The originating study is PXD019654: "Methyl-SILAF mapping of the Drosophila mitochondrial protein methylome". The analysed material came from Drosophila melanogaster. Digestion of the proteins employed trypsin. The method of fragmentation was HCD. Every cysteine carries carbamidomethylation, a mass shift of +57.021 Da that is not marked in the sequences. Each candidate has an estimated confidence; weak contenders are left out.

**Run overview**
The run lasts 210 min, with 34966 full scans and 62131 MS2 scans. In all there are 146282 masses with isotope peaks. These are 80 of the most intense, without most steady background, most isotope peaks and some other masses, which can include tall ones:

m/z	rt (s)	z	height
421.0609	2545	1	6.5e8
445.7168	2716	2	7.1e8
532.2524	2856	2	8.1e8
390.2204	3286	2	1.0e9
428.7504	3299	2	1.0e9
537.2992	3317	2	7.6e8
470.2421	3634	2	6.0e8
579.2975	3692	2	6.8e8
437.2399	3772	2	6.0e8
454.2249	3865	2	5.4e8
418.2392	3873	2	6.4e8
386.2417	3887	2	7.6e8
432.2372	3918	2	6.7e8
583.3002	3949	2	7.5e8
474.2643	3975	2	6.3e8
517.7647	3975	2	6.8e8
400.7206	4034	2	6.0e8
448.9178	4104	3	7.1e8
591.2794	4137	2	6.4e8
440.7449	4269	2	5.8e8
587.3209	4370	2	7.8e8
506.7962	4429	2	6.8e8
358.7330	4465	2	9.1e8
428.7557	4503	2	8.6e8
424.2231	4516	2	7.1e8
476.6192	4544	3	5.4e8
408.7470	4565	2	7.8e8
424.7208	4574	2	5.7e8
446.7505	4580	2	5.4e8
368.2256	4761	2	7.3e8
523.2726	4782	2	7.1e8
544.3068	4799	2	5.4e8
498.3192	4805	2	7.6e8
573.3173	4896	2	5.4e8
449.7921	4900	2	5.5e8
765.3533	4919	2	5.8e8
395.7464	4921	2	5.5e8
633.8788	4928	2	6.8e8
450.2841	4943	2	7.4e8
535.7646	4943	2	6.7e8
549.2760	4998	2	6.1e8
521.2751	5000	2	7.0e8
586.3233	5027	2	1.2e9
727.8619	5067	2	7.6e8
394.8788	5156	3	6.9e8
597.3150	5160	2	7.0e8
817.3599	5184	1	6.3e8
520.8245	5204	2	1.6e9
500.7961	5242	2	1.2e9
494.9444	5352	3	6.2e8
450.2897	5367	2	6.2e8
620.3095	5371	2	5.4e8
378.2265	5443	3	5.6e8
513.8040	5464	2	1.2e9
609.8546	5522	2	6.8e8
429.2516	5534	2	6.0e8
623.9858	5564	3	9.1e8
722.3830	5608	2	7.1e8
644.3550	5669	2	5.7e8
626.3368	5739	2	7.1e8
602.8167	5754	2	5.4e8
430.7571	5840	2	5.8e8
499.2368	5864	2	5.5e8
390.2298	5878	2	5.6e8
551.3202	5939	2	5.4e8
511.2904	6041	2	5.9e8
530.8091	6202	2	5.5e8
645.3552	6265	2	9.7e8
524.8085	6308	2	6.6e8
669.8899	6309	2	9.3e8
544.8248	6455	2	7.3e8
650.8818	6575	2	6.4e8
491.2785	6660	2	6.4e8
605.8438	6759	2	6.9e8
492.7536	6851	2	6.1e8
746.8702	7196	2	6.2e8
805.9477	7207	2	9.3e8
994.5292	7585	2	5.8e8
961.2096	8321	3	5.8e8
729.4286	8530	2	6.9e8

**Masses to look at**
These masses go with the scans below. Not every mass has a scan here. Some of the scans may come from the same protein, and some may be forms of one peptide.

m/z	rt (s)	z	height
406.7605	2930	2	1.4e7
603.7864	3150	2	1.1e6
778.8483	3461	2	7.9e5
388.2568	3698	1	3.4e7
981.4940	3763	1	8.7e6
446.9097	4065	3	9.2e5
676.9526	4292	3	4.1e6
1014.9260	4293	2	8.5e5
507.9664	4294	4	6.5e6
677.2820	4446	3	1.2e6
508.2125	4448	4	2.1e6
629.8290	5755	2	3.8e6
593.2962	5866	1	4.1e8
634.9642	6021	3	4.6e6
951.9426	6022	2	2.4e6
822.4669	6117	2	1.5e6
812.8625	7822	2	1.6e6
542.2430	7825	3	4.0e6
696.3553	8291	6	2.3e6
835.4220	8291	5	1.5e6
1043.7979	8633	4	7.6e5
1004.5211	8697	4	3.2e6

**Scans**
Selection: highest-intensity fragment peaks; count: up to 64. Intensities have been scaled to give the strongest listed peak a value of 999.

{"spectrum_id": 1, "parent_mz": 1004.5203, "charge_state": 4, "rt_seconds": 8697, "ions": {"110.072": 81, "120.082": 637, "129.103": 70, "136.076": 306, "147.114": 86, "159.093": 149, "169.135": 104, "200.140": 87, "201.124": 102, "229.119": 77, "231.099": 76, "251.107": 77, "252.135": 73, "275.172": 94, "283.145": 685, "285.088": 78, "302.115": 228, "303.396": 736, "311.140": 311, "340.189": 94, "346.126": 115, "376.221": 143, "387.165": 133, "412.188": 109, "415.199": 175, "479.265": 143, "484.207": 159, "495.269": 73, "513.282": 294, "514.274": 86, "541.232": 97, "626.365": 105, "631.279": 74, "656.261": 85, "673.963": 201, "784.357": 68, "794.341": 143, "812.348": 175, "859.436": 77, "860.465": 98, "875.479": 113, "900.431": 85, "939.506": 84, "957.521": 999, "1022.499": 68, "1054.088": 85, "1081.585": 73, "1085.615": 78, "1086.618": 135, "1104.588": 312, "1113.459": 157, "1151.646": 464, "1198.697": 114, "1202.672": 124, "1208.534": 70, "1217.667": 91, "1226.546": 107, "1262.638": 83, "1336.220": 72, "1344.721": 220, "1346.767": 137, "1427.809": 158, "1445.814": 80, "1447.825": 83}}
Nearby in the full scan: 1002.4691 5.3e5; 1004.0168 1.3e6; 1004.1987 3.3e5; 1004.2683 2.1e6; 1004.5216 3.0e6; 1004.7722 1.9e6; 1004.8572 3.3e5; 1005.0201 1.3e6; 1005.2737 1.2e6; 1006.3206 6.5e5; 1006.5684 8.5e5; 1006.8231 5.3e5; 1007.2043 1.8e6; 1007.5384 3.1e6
Fragment ions: 147.114 = y_1, 275.172 = y_2, 376.221 = y_3, 513.282 = y_4, 626.365 = y_5, 860.465 = y_7, 957.521 = y_8, 479.265 = y_8²⁺, 1104.588 = y_9, 1217.667 = y_10, 1427.809 = y_12, 1151.646 = y_19²⁺, 1344.721 = y_23²⁺, 311.140 = b_2, 412.188 = b_3, 541.232 = b_4, 656.261 = b_5, 812.348 = b_7, 1113.459 = b_9, 1226.546 = b_10, 129.103 = y_1-H2O, 495.269 = y_4-H2O, 939.506 = y_8-H2O, 1336.220 = y_23-NH3²⁺, 794.341 = b_7-H2O, 1208.534 = b_10-H2O, 283.145 = a_2, 784.357 = a_7, 201.124 = internal DL-CO, 229.119 = internal DL, 231.099 = internal TE, 302.115 = internal WD, 346.126 = internal TED, 387.165 = internal GNNT, 415.199 = internal WDL, 110.072 = imm. H, 120.082 = imm. F, 136.076 = imm. Y, 159.093 = imm. W
Possible peptides: {"FYTEDGVWDLVGNNTPVFFIRDPILFPSFIHTQK picked at isotope +2": "secure"}
Source protein: Catalase (Cat, P17336)

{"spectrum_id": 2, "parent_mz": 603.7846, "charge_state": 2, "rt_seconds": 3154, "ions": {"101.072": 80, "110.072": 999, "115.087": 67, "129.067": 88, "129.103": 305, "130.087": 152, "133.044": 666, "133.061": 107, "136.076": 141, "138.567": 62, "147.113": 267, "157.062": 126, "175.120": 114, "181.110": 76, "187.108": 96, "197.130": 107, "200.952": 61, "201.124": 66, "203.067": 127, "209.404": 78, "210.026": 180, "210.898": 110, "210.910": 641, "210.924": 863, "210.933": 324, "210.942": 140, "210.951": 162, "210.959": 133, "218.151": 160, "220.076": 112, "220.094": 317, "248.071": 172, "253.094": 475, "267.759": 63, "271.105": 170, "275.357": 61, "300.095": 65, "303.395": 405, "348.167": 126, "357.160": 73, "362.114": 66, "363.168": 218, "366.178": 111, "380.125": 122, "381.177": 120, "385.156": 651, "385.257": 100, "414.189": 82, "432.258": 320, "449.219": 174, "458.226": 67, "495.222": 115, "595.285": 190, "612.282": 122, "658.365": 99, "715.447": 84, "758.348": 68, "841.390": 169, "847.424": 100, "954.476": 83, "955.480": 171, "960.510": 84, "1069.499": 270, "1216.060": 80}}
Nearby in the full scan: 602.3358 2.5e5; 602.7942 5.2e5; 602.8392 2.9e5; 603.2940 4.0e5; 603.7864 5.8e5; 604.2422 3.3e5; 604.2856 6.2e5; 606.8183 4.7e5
Fragment ions: 147.113 = y_1, 218.151 = y_2, 449.219 = y_4, 612.282 = y_5, 841.390 = y_7, 954.476 = y_8, 1069.499 = y_9, 253.094 = b_2, 366.178 = b_3, 595.285 = b_5, 758.348 = b_6, 129.103 = y_1-H2O, 130.087 = y_1-NH3, 201.124 = y_2-NH3, 348.167 = b_3-H2O, 458.226 = internal DITQ, 101.072 = imm. Q, 110.072 = imm. H, 133.044 = imm. C(cam), 136.076 = imm. Y
Possible peptides: {"HDITQYCAAK": "secure"}
Source protein: Catalase (Cat, P17336)

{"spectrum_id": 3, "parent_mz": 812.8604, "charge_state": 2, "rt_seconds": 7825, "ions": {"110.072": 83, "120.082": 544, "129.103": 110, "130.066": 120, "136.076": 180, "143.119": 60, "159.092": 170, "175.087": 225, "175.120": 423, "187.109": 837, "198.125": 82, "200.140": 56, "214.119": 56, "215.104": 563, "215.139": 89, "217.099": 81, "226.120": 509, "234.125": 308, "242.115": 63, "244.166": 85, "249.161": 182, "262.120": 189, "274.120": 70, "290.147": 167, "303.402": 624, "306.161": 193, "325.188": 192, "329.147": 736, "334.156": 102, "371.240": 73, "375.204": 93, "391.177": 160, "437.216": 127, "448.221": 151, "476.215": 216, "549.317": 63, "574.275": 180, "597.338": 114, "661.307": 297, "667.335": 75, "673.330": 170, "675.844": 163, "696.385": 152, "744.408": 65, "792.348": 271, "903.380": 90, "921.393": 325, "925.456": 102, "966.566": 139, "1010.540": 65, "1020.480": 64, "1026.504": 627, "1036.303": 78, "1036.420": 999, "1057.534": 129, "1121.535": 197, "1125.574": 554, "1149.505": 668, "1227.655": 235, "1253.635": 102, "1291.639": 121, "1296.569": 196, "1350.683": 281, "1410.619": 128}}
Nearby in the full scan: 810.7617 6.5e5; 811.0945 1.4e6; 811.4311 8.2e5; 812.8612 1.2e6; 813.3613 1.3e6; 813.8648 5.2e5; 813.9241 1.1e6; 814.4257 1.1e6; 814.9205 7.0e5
Fragment ions: 175.120 = y_1, 290.147 = y_2, 437.216 = y_3, 574.275 = y_4, 661.307 = y_5, 792.348 = y_6, 921.393 = y_7, 1036.420 = y_8, 1149.505 = y_9, 1296.569 = y_10, 1410.619 = y_11, 215.104 = b_2, 329.147 = b_3, 476.215 = b_4, 903.380 = y_7-H2O, 187.109 = a_2, 448.221 = a_4, 214.119 = internal VN, 234.125 = internal NF-CO, 262.120 = internal NF, 375.204 = internal NFL, 110.072 = imm. H, 120.082 = imm. F
Possible peptides: {"DVNFLDEMSHFDR": "secure"}
Source protein: Catalase (Cat, P17336)

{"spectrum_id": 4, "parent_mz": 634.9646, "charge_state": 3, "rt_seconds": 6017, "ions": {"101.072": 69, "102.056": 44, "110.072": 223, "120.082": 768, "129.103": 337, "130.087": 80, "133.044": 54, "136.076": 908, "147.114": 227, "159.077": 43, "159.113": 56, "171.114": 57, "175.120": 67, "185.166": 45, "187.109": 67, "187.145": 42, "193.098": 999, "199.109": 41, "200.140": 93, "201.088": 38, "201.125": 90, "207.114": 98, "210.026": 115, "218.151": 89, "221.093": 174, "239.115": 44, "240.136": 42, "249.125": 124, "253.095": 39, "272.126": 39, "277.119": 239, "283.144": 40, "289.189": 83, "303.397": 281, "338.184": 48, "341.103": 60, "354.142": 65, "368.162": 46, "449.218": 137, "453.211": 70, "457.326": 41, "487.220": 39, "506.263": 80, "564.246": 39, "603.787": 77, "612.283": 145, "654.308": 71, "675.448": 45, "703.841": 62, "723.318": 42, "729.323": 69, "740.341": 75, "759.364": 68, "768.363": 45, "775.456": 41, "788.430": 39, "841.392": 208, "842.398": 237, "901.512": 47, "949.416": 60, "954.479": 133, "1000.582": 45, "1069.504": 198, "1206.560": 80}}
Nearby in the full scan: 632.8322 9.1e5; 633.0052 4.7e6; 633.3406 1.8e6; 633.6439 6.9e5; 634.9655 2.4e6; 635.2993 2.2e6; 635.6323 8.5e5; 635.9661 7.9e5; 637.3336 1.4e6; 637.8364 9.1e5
Compared with scan 2, this peptide measures about 696.32 Da heavier. Recurring here: scan 2's y_1, y_2, y_4, y_5, y_7, y_8 and y_9. Moved by the same mass: that scan's b_2 to 949.416 (b_8 here).
Fragment ions: 147.114 = y_1, 218.151 = y_2, 289.189 = y_3, 449.218 = y_4, 612.283 = y_5, 740.341 = y_6, 841.392 = y_7, 954.479 = y_8, 1069.504 = y_9, 1206.560 = y_10, 603.787 = y_10²⁺, 654.308 = y_11²⁺, 703.841 = y_12²⁺, 768.363 = y_13²⁺, 221.093 = b_2, 368.162 = b_3, 949.416 = b_8, 129.103 = y_1-H2O, 130.087 = y_1-NH3, 200.140 = y_2-H2O, 201.125 = y_2-NH3, 723.318 = y_6-NH3, 759.364 = y_13-H2O²⁺, 193.098 = a_2, 239.115 = internal TH, 249.125 = internal FE-CO, 253.095 = internal HD, 277.119 = internal FE, 338.184 = internal VTH, 354.142 = internal THD, 453.211 = internal VTHD, 506.263 = internal ITQY, 101.072 = imm. Q, 102.056 = imm. E, 110.072 = imm. H, 120.082 = imm. F, 133.044 = imm. C(cam), 136.076 = imm. Y
Possible peptides: {"GYFEVTHDITQYCAAK": "secure"}
Source protein: Catalase (Cat, P17336)

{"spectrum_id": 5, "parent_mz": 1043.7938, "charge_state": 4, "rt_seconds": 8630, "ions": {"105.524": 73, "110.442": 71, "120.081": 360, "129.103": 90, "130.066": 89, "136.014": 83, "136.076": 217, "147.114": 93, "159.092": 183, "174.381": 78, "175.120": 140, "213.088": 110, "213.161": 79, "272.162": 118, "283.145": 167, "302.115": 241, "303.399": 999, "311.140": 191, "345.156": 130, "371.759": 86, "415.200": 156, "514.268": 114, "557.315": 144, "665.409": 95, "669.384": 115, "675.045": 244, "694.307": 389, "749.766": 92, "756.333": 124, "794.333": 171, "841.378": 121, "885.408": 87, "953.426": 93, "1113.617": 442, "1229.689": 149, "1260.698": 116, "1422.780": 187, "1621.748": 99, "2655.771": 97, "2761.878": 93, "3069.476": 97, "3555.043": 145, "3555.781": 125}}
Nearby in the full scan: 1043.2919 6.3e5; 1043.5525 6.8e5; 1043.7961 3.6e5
Fragment ions: 175.120 = y_1, 669.384 = y_5, 1113.617 = y_9, 557.315 = y_9²⁺, 1260.698 = y_10, 1229.689 = y_20²⁺, 1422.780 = y_24²⁺, 311.140 = b_2, 794.333 = b_7-H2O, 283.145 = a_2, 415.200 = internal WDL, 514.268 = internal VWDL, 120.081 = imm. F, 136.076 = imm. Y, 159.092 = imm. W
Possible peptides: {"FYTEDGVWDLVGNNTPVFFIRDPILFPSFIHTQKR picked at isotope +3": "uncertain"}
Source protein: Catalase (Cat, P17336), if the peptide is right

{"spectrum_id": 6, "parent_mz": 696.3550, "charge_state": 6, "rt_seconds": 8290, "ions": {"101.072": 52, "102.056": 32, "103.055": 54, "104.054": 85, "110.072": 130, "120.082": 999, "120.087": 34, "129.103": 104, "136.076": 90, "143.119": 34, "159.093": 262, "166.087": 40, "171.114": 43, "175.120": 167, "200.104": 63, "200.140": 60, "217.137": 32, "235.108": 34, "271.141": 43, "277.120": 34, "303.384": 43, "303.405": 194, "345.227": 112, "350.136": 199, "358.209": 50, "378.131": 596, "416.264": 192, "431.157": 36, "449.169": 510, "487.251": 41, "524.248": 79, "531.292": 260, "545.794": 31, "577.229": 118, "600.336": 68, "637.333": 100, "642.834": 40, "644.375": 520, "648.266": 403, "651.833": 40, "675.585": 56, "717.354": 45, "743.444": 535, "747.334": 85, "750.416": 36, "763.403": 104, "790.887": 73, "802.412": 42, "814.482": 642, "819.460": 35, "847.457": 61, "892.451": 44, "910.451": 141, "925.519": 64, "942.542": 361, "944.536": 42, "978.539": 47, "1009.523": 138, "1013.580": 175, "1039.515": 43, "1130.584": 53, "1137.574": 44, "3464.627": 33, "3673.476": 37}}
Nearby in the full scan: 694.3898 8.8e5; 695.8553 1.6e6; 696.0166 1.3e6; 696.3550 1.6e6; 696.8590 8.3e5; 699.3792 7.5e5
Fragment ions: 175.120 = y_1, 524.248 = y_4, 637.333 = y_5, 750.416 = y_6, 910.451 = y_7, 1009.523 = y_8, 1137.574 = y_9, 847.457 = b_7, 545.794 = b_9²⁺, 651.833 = b_11²⁺, 717.354 = b_12²⁺, 790.887 = b_13²⁺, 642.834 = b_11-H2O²⁺, 819.460 = a_7, 350.136 = internal FSD, 101.072 = imm. Q, 102.056 = imm. E, 104.054 = imm. M, 110.072 = imm. H, 120.082 = imm. F, 159.093 = imm. W
Possible peptides: {"RNPQTHLKDPDMFWDFLTLRPESAHQVCILFSDR picked at isotope +3": "probable"}
Source protein: Catalase (Cat, P17336)

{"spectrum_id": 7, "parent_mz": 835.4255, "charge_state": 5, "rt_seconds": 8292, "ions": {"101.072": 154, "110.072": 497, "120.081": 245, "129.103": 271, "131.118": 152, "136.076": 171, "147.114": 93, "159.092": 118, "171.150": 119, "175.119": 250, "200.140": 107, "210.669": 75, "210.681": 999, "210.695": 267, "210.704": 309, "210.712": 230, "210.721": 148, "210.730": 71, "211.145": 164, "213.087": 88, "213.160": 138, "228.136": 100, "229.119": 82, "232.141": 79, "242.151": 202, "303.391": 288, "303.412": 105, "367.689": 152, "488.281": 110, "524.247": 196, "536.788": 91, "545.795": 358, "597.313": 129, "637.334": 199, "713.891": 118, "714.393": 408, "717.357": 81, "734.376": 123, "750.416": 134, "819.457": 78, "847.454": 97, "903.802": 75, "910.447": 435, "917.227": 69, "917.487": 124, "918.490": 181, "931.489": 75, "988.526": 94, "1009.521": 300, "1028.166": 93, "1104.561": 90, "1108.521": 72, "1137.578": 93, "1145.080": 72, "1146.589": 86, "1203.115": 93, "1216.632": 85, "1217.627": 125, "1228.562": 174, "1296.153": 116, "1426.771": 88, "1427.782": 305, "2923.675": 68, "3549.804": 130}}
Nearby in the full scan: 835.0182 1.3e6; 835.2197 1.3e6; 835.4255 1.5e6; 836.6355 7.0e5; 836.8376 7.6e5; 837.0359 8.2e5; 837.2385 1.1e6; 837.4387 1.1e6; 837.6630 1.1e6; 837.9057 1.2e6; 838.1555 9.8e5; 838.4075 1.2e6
Fragment ions: 175.119 = y_1, 524.247 = y_4, 637.334 = y_5, 750.416 = y_6, 910.447 = y_7, 1009.521 = y_8, 1137.578 = y_9, 597.313 = b_5, 734.376 = b_6, 367.689 = b_6²⁺, 847.454 = b_7, 488.281 = b_8²⁺, 545.795 = b_9²⁺, 717.357 = b_12²⁺, 536.788 = b_9-H2O²⁺, 1296.153 = b_21-H2O²⁺, 819.457 = a_7, 101.072 = imm. Q, 110.072 = imm. H, 120.081 = imm. F, 159.092 = imm. W
Possible peptides: {"RNPQTHLKDPDMFWDFLTLRPESAHQVCILFSDR picked at isotope +3": "probable"}
Source protein: Catalase (Cat, P17336)

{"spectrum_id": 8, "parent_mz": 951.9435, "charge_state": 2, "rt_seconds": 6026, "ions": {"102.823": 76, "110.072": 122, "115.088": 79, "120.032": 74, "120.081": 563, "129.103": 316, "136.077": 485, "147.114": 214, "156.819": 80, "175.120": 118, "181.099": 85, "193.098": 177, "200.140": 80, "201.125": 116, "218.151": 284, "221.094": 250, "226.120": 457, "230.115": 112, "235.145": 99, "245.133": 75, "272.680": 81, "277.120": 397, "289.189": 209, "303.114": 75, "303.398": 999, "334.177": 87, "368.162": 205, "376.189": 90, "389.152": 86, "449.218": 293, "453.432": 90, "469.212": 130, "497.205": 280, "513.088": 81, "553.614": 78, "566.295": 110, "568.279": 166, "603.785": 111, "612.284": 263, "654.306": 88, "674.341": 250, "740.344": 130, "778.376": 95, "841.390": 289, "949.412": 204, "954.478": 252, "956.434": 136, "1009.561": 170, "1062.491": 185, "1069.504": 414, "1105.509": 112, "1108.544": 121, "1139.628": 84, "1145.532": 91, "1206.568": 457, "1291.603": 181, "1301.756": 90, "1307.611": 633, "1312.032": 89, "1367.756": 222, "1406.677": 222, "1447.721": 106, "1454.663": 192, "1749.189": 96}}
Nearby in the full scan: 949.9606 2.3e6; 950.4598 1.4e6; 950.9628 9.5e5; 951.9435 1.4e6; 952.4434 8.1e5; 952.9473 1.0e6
The same neutral mass as scan 4, at another charge and at about the same time. Shared peaks include that scan's y_5, y_6, y_7, y_8, y_9, y_10, y_10²⁺ and y_11²⁺.
Fragment ions: 147.114 = y_1, 218.151 = y_2, 289.189 = y_3, 449.218 = y_4, 612.284 = y_5, 740.344 = y_6, 841.390 = y_7, 954.478 = y_8, 1069.504 = y_9, 1206.568 = y_10, 603.785 = y_10²⁺, 1307.611 = y_11, 654.306 = y_11²⁺, 1406.677 = y_12, 221.094 = b_2, 368.162 = b_3, 497.205 = b_4, 949.412 = b_8, 1062.491 = b_9, 1291.603 = b_11, 1454.663 = b_12, 129.103 = y_1-H2O, 200.140 = y_2-H2O, 201.125 = y_2-NH3, 1145.532 = b_10-H2O, 193.098 = a_2, 469.212 = a_4, 230.115 = internal TQ, 277.120 = internal FE, 303.114 = internal CAA, 376.189 = internal FEV, 110.072 = imm. H, 120.081 = imm. F, 136.077 = imm. Y
Possible peptides: {"GYFEVTHDITQYCAAK": "secure"}
Source protein: Catalase (Cat, P17336)

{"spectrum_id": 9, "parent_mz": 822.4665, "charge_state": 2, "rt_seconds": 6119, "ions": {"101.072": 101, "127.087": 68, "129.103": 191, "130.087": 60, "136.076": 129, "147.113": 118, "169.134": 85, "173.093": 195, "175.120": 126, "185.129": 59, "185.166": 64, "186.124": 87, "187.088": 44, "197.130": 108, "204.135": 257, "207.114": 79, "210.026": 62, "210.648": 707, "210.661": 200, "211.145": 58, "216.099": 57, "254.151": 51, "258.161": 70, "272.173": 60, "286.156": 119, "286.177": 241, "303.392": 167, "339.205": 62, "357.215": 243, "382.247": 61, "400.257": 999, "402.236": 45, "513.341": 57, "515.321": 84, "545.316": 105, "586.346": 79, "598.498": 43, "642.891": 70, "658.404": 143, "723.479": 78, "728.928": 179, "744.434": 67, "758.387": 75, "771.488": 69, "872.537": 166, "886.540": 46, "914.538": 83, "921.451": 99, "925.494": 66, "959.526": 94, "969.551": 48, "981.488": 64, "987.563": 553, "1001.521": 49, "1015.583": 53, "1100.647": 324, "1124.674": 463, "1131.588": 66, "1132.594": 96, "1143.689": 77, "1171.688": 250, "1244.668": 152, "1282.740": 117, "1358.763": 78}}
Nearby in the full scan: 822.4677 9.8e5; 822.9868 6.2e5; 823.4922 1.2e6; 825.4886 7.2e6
Fragment ions: 147.113 = y_1, 204.135 = y_2, 400.257 = y_4, 513.341 = y_5, 723.479 = y_7, 886.540 = y_8, 1015.583 = y_9, 1143.689 = y_10, 1358.763 = y_12, 286.156 = b_2, 758.387 = b_6, 921.451 = b_7, 1131.588 = b_9, 1244.668 = b_10, 129.103 = y_1-H2O, 130.087 = y_1-NH3, 186.124 = y_2-H2O, 286.177 = y_3-NH3, 382.247 = y_4-H2O, 258.161 = a_2, 254.151 = internal PVG, 101.072 = imm. Q, 136.076 = imm. Y
Possible peptides: {"VWSQKEYPLIPVGK": "secure"}
Source protein: Catalase (Cat, P17336)

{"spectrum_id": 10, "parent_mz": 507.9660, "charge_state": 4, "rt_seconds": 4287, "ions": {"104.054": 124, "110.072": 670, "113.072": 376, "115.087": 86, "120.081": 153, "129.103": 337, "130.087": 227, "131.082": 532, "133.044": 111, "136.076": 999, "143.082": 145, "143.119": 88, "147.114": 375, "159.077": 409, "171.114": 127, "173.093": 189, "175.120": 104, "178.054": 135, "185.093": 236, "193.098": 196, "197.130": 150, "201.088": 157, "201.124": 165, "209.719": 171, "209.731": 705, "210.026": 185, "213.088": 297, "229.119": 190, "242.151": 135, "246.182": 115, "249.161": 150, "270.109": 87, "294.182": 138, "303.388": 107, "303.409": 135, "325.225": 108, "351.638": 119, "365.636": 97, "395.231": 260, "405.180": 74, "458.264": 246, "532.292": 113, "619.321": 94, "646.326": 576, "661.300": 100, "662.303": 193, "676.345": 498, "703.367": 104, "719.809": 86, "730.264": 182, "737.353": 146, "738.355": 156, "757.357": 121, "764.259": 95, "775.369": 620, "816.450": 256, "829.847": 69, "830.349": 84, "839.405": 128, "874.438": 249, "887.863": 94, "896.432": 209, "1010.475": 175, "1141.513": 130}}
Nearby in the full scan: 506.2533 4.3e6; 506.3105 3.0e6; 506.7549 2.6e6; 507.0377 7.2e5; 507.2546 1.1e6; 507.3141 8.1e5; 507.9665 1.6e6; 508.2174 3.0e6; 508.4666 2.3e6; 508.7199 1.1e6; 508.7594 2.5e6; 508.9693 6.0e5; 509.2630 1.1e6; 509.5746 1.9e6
Fragment ions: 147.114 = y_1, 294.182 = y_2, 395.231 = y_3, 532.292 = y_4, 619.321 = y_5, 676.345 = y_6, 839.405 = y_7, 896.432 = y_8, 1010.475 = y_9, 1141.513 = y_10, 719.809 = y_12²⁺, 829.847 = y_14²⁺, 159.077 = b_2, 129.103 = y_1-H2O, 130.087 = y_1-NH3, 131.082 = a_2, 270.109 = internal PDG, 730.264 = internal PDGYCH, 104.054 = imm. M, 110.072 = imm. H, 120.081 = imm. F, 133.044 = imm. C(cam), 136.076 = imm. Y, 830.349 = y_14²⁺ isotope
Possible peptides: {"GTPDGYCHMNGYGSHTFK": "secure"}
Source protein: Catalase (Cat, P17336)

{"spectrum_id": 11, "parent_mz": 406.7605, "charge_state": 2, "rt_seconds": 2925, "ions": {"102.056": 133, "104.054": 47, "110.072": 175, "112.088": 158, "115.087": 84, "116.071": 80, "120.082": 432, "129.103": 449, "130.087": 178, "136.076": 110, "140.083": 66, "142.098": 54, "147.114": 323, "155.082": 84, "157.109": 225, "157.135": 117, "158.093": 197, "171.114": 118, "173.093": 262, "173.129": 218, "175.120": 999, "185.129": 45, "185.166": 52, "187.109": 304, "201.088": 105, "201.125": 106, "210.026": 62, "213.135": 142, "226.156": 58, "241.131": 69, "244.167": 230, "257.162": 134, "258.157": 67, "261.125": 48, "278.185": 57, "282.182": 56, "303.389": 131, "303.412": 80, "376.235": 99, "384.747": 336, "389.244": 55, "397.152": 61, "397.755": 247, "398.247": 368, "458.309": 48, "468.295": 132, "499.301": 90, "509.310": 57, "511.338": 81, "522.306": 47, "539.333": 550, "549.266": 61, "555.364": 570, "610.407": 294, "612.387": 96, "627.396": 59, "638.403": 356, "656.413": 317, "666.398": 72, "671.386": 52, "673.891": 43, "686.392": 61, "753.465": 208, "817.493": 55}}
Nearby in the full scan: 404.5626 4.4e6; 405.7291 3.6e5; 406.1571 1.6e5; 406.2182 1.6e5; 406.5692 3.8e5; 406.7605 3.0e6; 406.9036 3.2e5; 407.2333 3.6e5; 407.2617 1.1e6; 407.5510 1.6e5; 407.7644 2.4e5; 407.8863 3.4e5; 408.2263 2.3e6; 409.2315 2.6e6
Fragment ions: 175.120 = y_1, 458.309 = y_4, 555.364 = y_5, 278.185 = y_5²⁺, 656.413 = y_6, 258.157 = b_2, 468.295 = b_4, 539.333 = b_5, 638.403 = b_6, 157.109 = y_1-H2O, 158.093 = y_1-NH3, 257.162 = y_2-NH3, 241.131 = b_2-NH3, 522.306 = b_5-NH3, 511.338 = a_5, 610.407 = a_6, 397.755 = prec-H2O²⁺, 398.247 = prec-NH3²⁺, 282.182 = internal PLA, 112.088 = imm. R-NH3
Possible peptides: {"RTPLAVR": "secure"}
Source protein: Catalase (Cat, P17336)

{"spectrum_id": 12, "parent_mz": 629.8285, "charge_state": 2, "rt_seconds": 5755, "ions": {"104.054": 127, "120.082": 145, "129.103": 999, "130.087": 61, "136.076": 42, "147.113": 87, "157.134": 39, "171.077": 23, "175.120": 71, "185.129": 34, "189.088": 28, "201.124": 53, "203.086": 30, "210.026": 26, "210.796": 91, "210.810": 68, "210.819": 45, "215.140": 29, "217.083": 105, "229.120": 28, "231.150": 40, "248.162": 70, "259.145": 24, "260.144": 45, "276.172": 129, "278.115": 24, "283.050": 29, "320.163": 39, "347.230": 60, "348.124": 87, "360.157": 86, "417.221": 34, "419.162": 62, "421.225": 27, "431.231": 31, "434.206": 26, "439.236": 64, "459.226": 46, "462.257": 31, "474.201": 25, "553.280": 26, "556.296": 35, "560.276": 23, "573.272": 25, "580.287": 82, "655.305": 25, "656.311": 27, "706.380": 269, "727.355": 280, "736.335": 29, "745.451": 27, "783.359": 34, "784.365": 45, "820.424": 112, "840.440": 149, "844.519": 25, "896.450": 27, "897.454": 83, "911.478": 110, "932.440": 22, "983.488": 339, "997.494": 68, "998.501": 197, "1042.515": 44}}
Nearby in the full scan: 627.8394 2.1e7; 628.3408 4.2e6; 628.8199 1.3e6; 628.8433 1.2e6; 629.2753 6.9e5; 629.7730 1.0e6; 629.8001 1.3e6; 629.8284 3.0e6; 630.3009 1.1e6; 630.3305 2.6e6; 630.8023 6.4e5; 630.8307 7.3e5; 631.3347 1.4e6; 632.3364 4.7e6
Fragment ions: 147.113 = y_1, 248.162 = y_2, 347.230 = y_3, 462.257 = y_4, 706.380 = y_6, 820.424 = y_7, 983.488 = y_8, 556.296 = y_9²⁺, 276.172 = b_2, 439.236 = b_3, 553.280 = b_4, 129.103 = y_1-H2O, 130.087 = y_1-NH3, 259.145 = b_2-NH3, 421.225 = b_3-H2O, 360.157 = internal PFD, 459.226 = internal PFDV, 474.201 = internal NPFD, 560.276 = internal PFDVT, 120.082 = imm. F, 136.076 = imm. Y
Possible peptides: {"FKYNPFDVTK": "secure"}
Source protein: Catalase (Cat, P17336)

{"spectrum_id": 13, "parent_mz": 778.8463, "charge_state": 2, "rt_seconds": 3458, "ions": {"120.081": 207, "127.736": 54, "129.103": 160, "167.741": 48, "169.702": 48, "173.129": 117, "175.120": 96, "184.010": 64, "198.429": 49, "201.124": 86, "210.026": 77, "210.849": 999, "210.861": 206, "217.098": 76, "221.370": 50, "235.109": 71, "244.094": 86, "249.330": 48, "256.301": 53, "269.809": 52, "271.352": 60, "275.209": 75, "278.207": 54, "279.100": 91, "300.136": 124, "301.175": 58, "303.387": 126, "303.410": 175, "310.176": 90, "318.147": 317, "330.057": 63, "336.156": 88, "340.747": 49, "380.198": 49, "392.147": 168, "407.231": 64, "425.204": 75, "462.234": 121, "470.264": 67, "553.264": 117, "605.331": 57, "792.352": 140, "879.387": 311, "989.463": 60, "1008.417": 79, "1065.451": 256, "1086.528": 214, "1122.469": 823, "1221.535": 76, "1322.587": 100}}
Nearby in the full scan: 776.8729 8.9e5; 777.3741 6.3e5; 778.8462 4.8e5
Fragment ions: 462.234 = y_4, 792.352 = y_8, 879.387 = y_9, 1008.417 = y_10, 1065.451 = y_11, 1122.469 = y_12, 1221.535 = y_13, 1322.587 = y_14, 235.109 = b_2, 336.156 = b_3, 217.098 = b_2-H2O, 318.147 = b_3-H2O, 244.094 = internal GGE, 120.081 = imm. F
Possible peptides: {"FSTVGGESGSADTARD": "secure"}
Source protein: Catalase (Cat, P17336)

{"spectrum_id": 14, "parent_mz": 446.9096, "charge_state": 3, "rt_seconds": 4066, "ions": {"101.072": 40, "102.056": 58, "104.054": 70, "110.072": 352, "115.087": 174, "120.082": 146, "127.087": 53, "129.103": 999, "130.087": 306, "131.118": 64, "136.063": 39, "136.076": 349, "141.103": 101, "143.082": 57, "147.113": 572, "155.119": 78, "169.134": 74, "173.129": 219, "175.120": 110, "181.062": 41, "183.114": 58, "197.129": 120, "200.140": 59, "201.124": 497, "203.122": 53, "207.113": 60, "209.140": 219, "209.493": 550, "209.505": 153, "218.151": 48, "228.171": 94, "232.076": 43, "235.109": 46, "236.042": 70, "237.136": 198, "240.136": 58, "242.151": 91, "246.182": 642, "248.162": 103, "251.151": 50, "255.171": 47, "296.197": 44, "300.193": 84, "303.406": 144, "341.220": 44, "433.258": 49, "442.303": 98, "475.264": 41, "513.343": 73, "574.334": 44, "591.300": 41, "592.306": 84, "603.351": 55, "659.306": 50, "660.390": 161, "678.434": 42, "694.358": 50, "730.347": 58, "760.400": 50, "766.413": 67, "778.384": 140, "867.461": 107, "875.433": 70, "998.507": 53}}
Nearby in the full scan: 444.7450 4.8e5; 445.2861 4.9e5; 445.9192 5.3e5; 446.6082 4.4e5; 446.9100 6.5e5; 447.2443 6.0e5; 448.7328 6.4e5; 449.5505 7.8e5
Fragment ions: 147.113 = y_1, 603.351 = y_5, 766.413 = y_6, 867.461 = y_7, 998.507 = y_8, 242.151 = b_2, 341.220 = b_3, 129.103 = y_1-H2O, 130.087 = y_1-NH3, 101.072 = imm. Q, 102.056 = imm. E, 104.054 = imm. M, 136.076 = imm. Y
Possible peptides: {"IQVMTYEQAKK": "secure"}
Source protein: Catalase (Cat, P17336)

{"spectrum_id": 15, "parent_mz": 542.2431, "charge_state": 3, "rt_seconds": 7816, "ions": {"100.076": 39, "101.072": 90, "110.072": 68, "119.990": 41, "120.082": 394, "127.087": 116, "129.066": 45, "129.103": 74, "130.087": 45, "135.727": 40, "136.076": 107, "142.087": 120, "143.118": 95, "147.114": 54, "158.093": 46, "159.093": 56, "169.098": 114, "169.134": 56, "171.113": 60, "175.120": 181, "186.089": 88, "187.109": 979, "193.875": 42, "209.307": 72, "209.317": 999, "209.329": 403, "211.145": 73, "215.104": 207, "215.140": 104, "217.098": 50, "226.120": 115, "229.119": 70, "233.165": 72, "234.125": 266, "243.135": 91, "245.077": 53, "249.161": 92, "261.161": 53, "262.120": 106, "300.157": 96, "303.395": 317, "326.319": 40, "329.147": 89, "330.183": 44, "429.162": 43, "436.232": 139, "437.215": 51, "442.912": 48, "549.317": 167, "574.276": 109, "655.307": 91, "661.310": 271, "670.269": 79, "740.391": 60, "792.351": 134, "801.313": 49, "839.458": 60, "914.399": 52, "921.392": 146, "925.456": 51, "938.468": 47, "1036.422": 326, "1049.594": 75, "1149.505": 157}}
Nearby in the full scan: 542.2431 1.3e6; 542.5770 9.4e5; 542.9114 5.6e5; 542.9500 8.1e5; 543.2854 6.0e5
The same neutral mass as scan 3, in a different charge state and at about the same time. The peaks in common include scan 3's y_1, y_3, y_4, y_5, y_6, y_7, y_8 and y_9.
Fragment ions: 175.120 = y_1, 437.215 = y_3, 574.276 = y_4, 661.310 = y_5, 792.351 = y_6, 921.392 = y_7, 1036.422 = y_8, 1149.505 = y_9, 215.104 = b_2, 329.147 = b_3, 158.093 = y_1-NH3, 187.109 = a_2, 110.072 = imm. H, 120.082 = imm. F
Possible peptides: {"DVNFLDEMSHFDR": "secure"}
Source protein: Catalase (Cat, P17336)

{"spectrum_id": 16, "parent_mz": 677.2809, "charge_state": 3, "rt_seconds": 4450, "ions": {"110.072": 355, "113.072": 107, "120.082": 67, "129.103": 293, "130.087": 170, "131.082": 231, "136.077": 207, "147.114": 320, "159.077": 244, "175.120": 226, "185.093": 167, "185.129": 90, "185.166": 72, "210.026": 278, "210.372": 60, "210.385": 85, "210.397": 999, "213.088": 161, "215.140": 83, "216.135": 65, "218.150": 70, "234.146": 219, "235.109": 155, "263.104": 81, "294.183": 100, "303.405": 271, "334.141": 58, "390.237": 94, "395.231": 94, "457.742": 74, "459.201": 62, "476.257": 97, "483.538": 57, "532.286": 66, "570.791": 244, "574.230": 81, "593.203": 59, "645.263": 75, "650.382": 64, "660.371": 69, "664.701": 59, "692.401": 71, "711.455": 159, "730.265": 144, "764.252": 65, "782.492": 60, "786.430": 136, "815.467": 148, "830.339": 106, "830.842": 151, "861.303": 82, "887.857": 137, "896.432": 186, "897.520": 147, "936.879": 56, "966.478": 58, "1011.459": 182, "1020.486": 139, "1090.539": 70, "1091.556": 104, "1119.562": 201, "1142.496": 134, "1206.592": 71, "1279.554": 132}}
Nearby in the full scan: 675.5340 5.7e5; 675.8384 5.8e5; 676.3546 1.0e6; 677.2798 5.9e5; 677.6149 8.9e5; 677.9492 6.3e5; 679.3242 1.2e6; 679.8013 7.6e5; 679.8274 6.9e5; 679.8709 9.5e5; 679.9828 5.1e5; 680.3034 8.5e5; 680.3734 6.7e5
Compared with scan 10, the neutral mass is about 0.99 Da heavier. Shared peaks include scan 10's b_2, y_1, y_2, y_3, y_4 and y_8. Shifted by that mass, divided by the ion's charge: scan 10's y_9 to 1011.459, y_10 to 1142.496, y_14²⁺ to 830.339.
Fragment ions: 147.114 = y_1, 294.183 = y_2, 395.231 = y_3, 532.286 = y_4, 896.432 = y_8, 1011.459 = y_9, 1142.496 = y_10, 1279.554 = y_11, 830.339 = y_14²⁺, 887.857 = y_15²⁺, 159.077 = b_2, 129.103 = y_1-H2O, 130.087 = y_1-NH3, 131.082 = a_2, 593.203 = internal PDGYC, 730.265 = internal PDGYCH, 110.072 = imm. H, 120.082 = imm. F, 136.077 = imm. Y, 830.842 = y_14²⁺ isotope
Possible peptides: {"GTPDGYCHMN(deam)GYGSHTFK": "secure"}
Source protein: Catalase (Cat, P17336)

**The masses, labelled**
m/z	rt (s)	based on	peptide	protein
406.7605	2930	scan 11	RTPLAVR	Cat
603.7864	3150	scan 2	HDITQYCAAK	Cat
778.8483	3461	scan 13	FSTVGGESGSADTARD	Cat
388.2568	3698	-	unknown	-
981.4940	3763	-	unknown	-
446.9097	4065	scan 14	IQVMTYEQAKK	Cat
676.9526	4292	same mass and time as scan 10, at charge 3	GTPDGYCHMNGYGSHTFK	Cat
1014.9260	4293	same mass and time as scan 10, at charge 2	GTPDGYCHMNGYGSHTFK	Cat
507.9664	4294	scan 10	GTPDGYCHMNGYGSHTFK	Cat
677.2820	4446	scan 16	GTPDGYCHMN(deam)GYGSHTFK	Cat
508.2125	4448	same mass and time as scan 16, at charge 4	GTPDGYCHMN(deam)GYGSHTFK	Cat
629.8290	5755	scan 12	FKYNPFDVTK	Cat
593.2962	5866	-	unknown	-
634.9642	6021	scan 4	GYFEVTHDITQYCAAK	Cat
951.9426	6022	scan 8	GYFEVTHDITQYCAAK	Cat
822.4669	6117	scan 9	VWSQKEYPLIPVGK	Cat
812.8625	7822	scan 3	DVNFLDEMSHFDR	Cat
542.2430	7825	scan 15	DVNFLDEMSHFDR	Cat
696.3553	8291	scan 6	RNPQTHLKDPDMFWDFLTLRPESAHQVCILFSDR picked at isotope +3	Cat
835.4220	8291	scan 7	RNPQTHLKDPDMFWDFLTLRPESAHQVCILFSDR picked at isotope +3	Cat
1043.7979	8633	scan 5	FYTEDGVWDLVGNNTPVFFIRDPILFPSFIHTQKR picked at isotope +3 (uncertain)	Cat, if the peptide is right
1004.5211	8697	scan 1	FYTEDGVWDLVGNNTPVFFIRDPILFPSFIHTQK picked at isotope +2	Cat

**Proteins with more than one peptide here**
- Scans 1, 2, 3, 4, 6, 7, 8, 9, 10, 11, 12, 13, 14, 15 and 16: 11 peptides of Catalase (Cat, P17336). These scans cover residues 52-64, 81-96, 104-126, 134-219 and 279-313 of its 506 residues. Scan 5 may belong here too.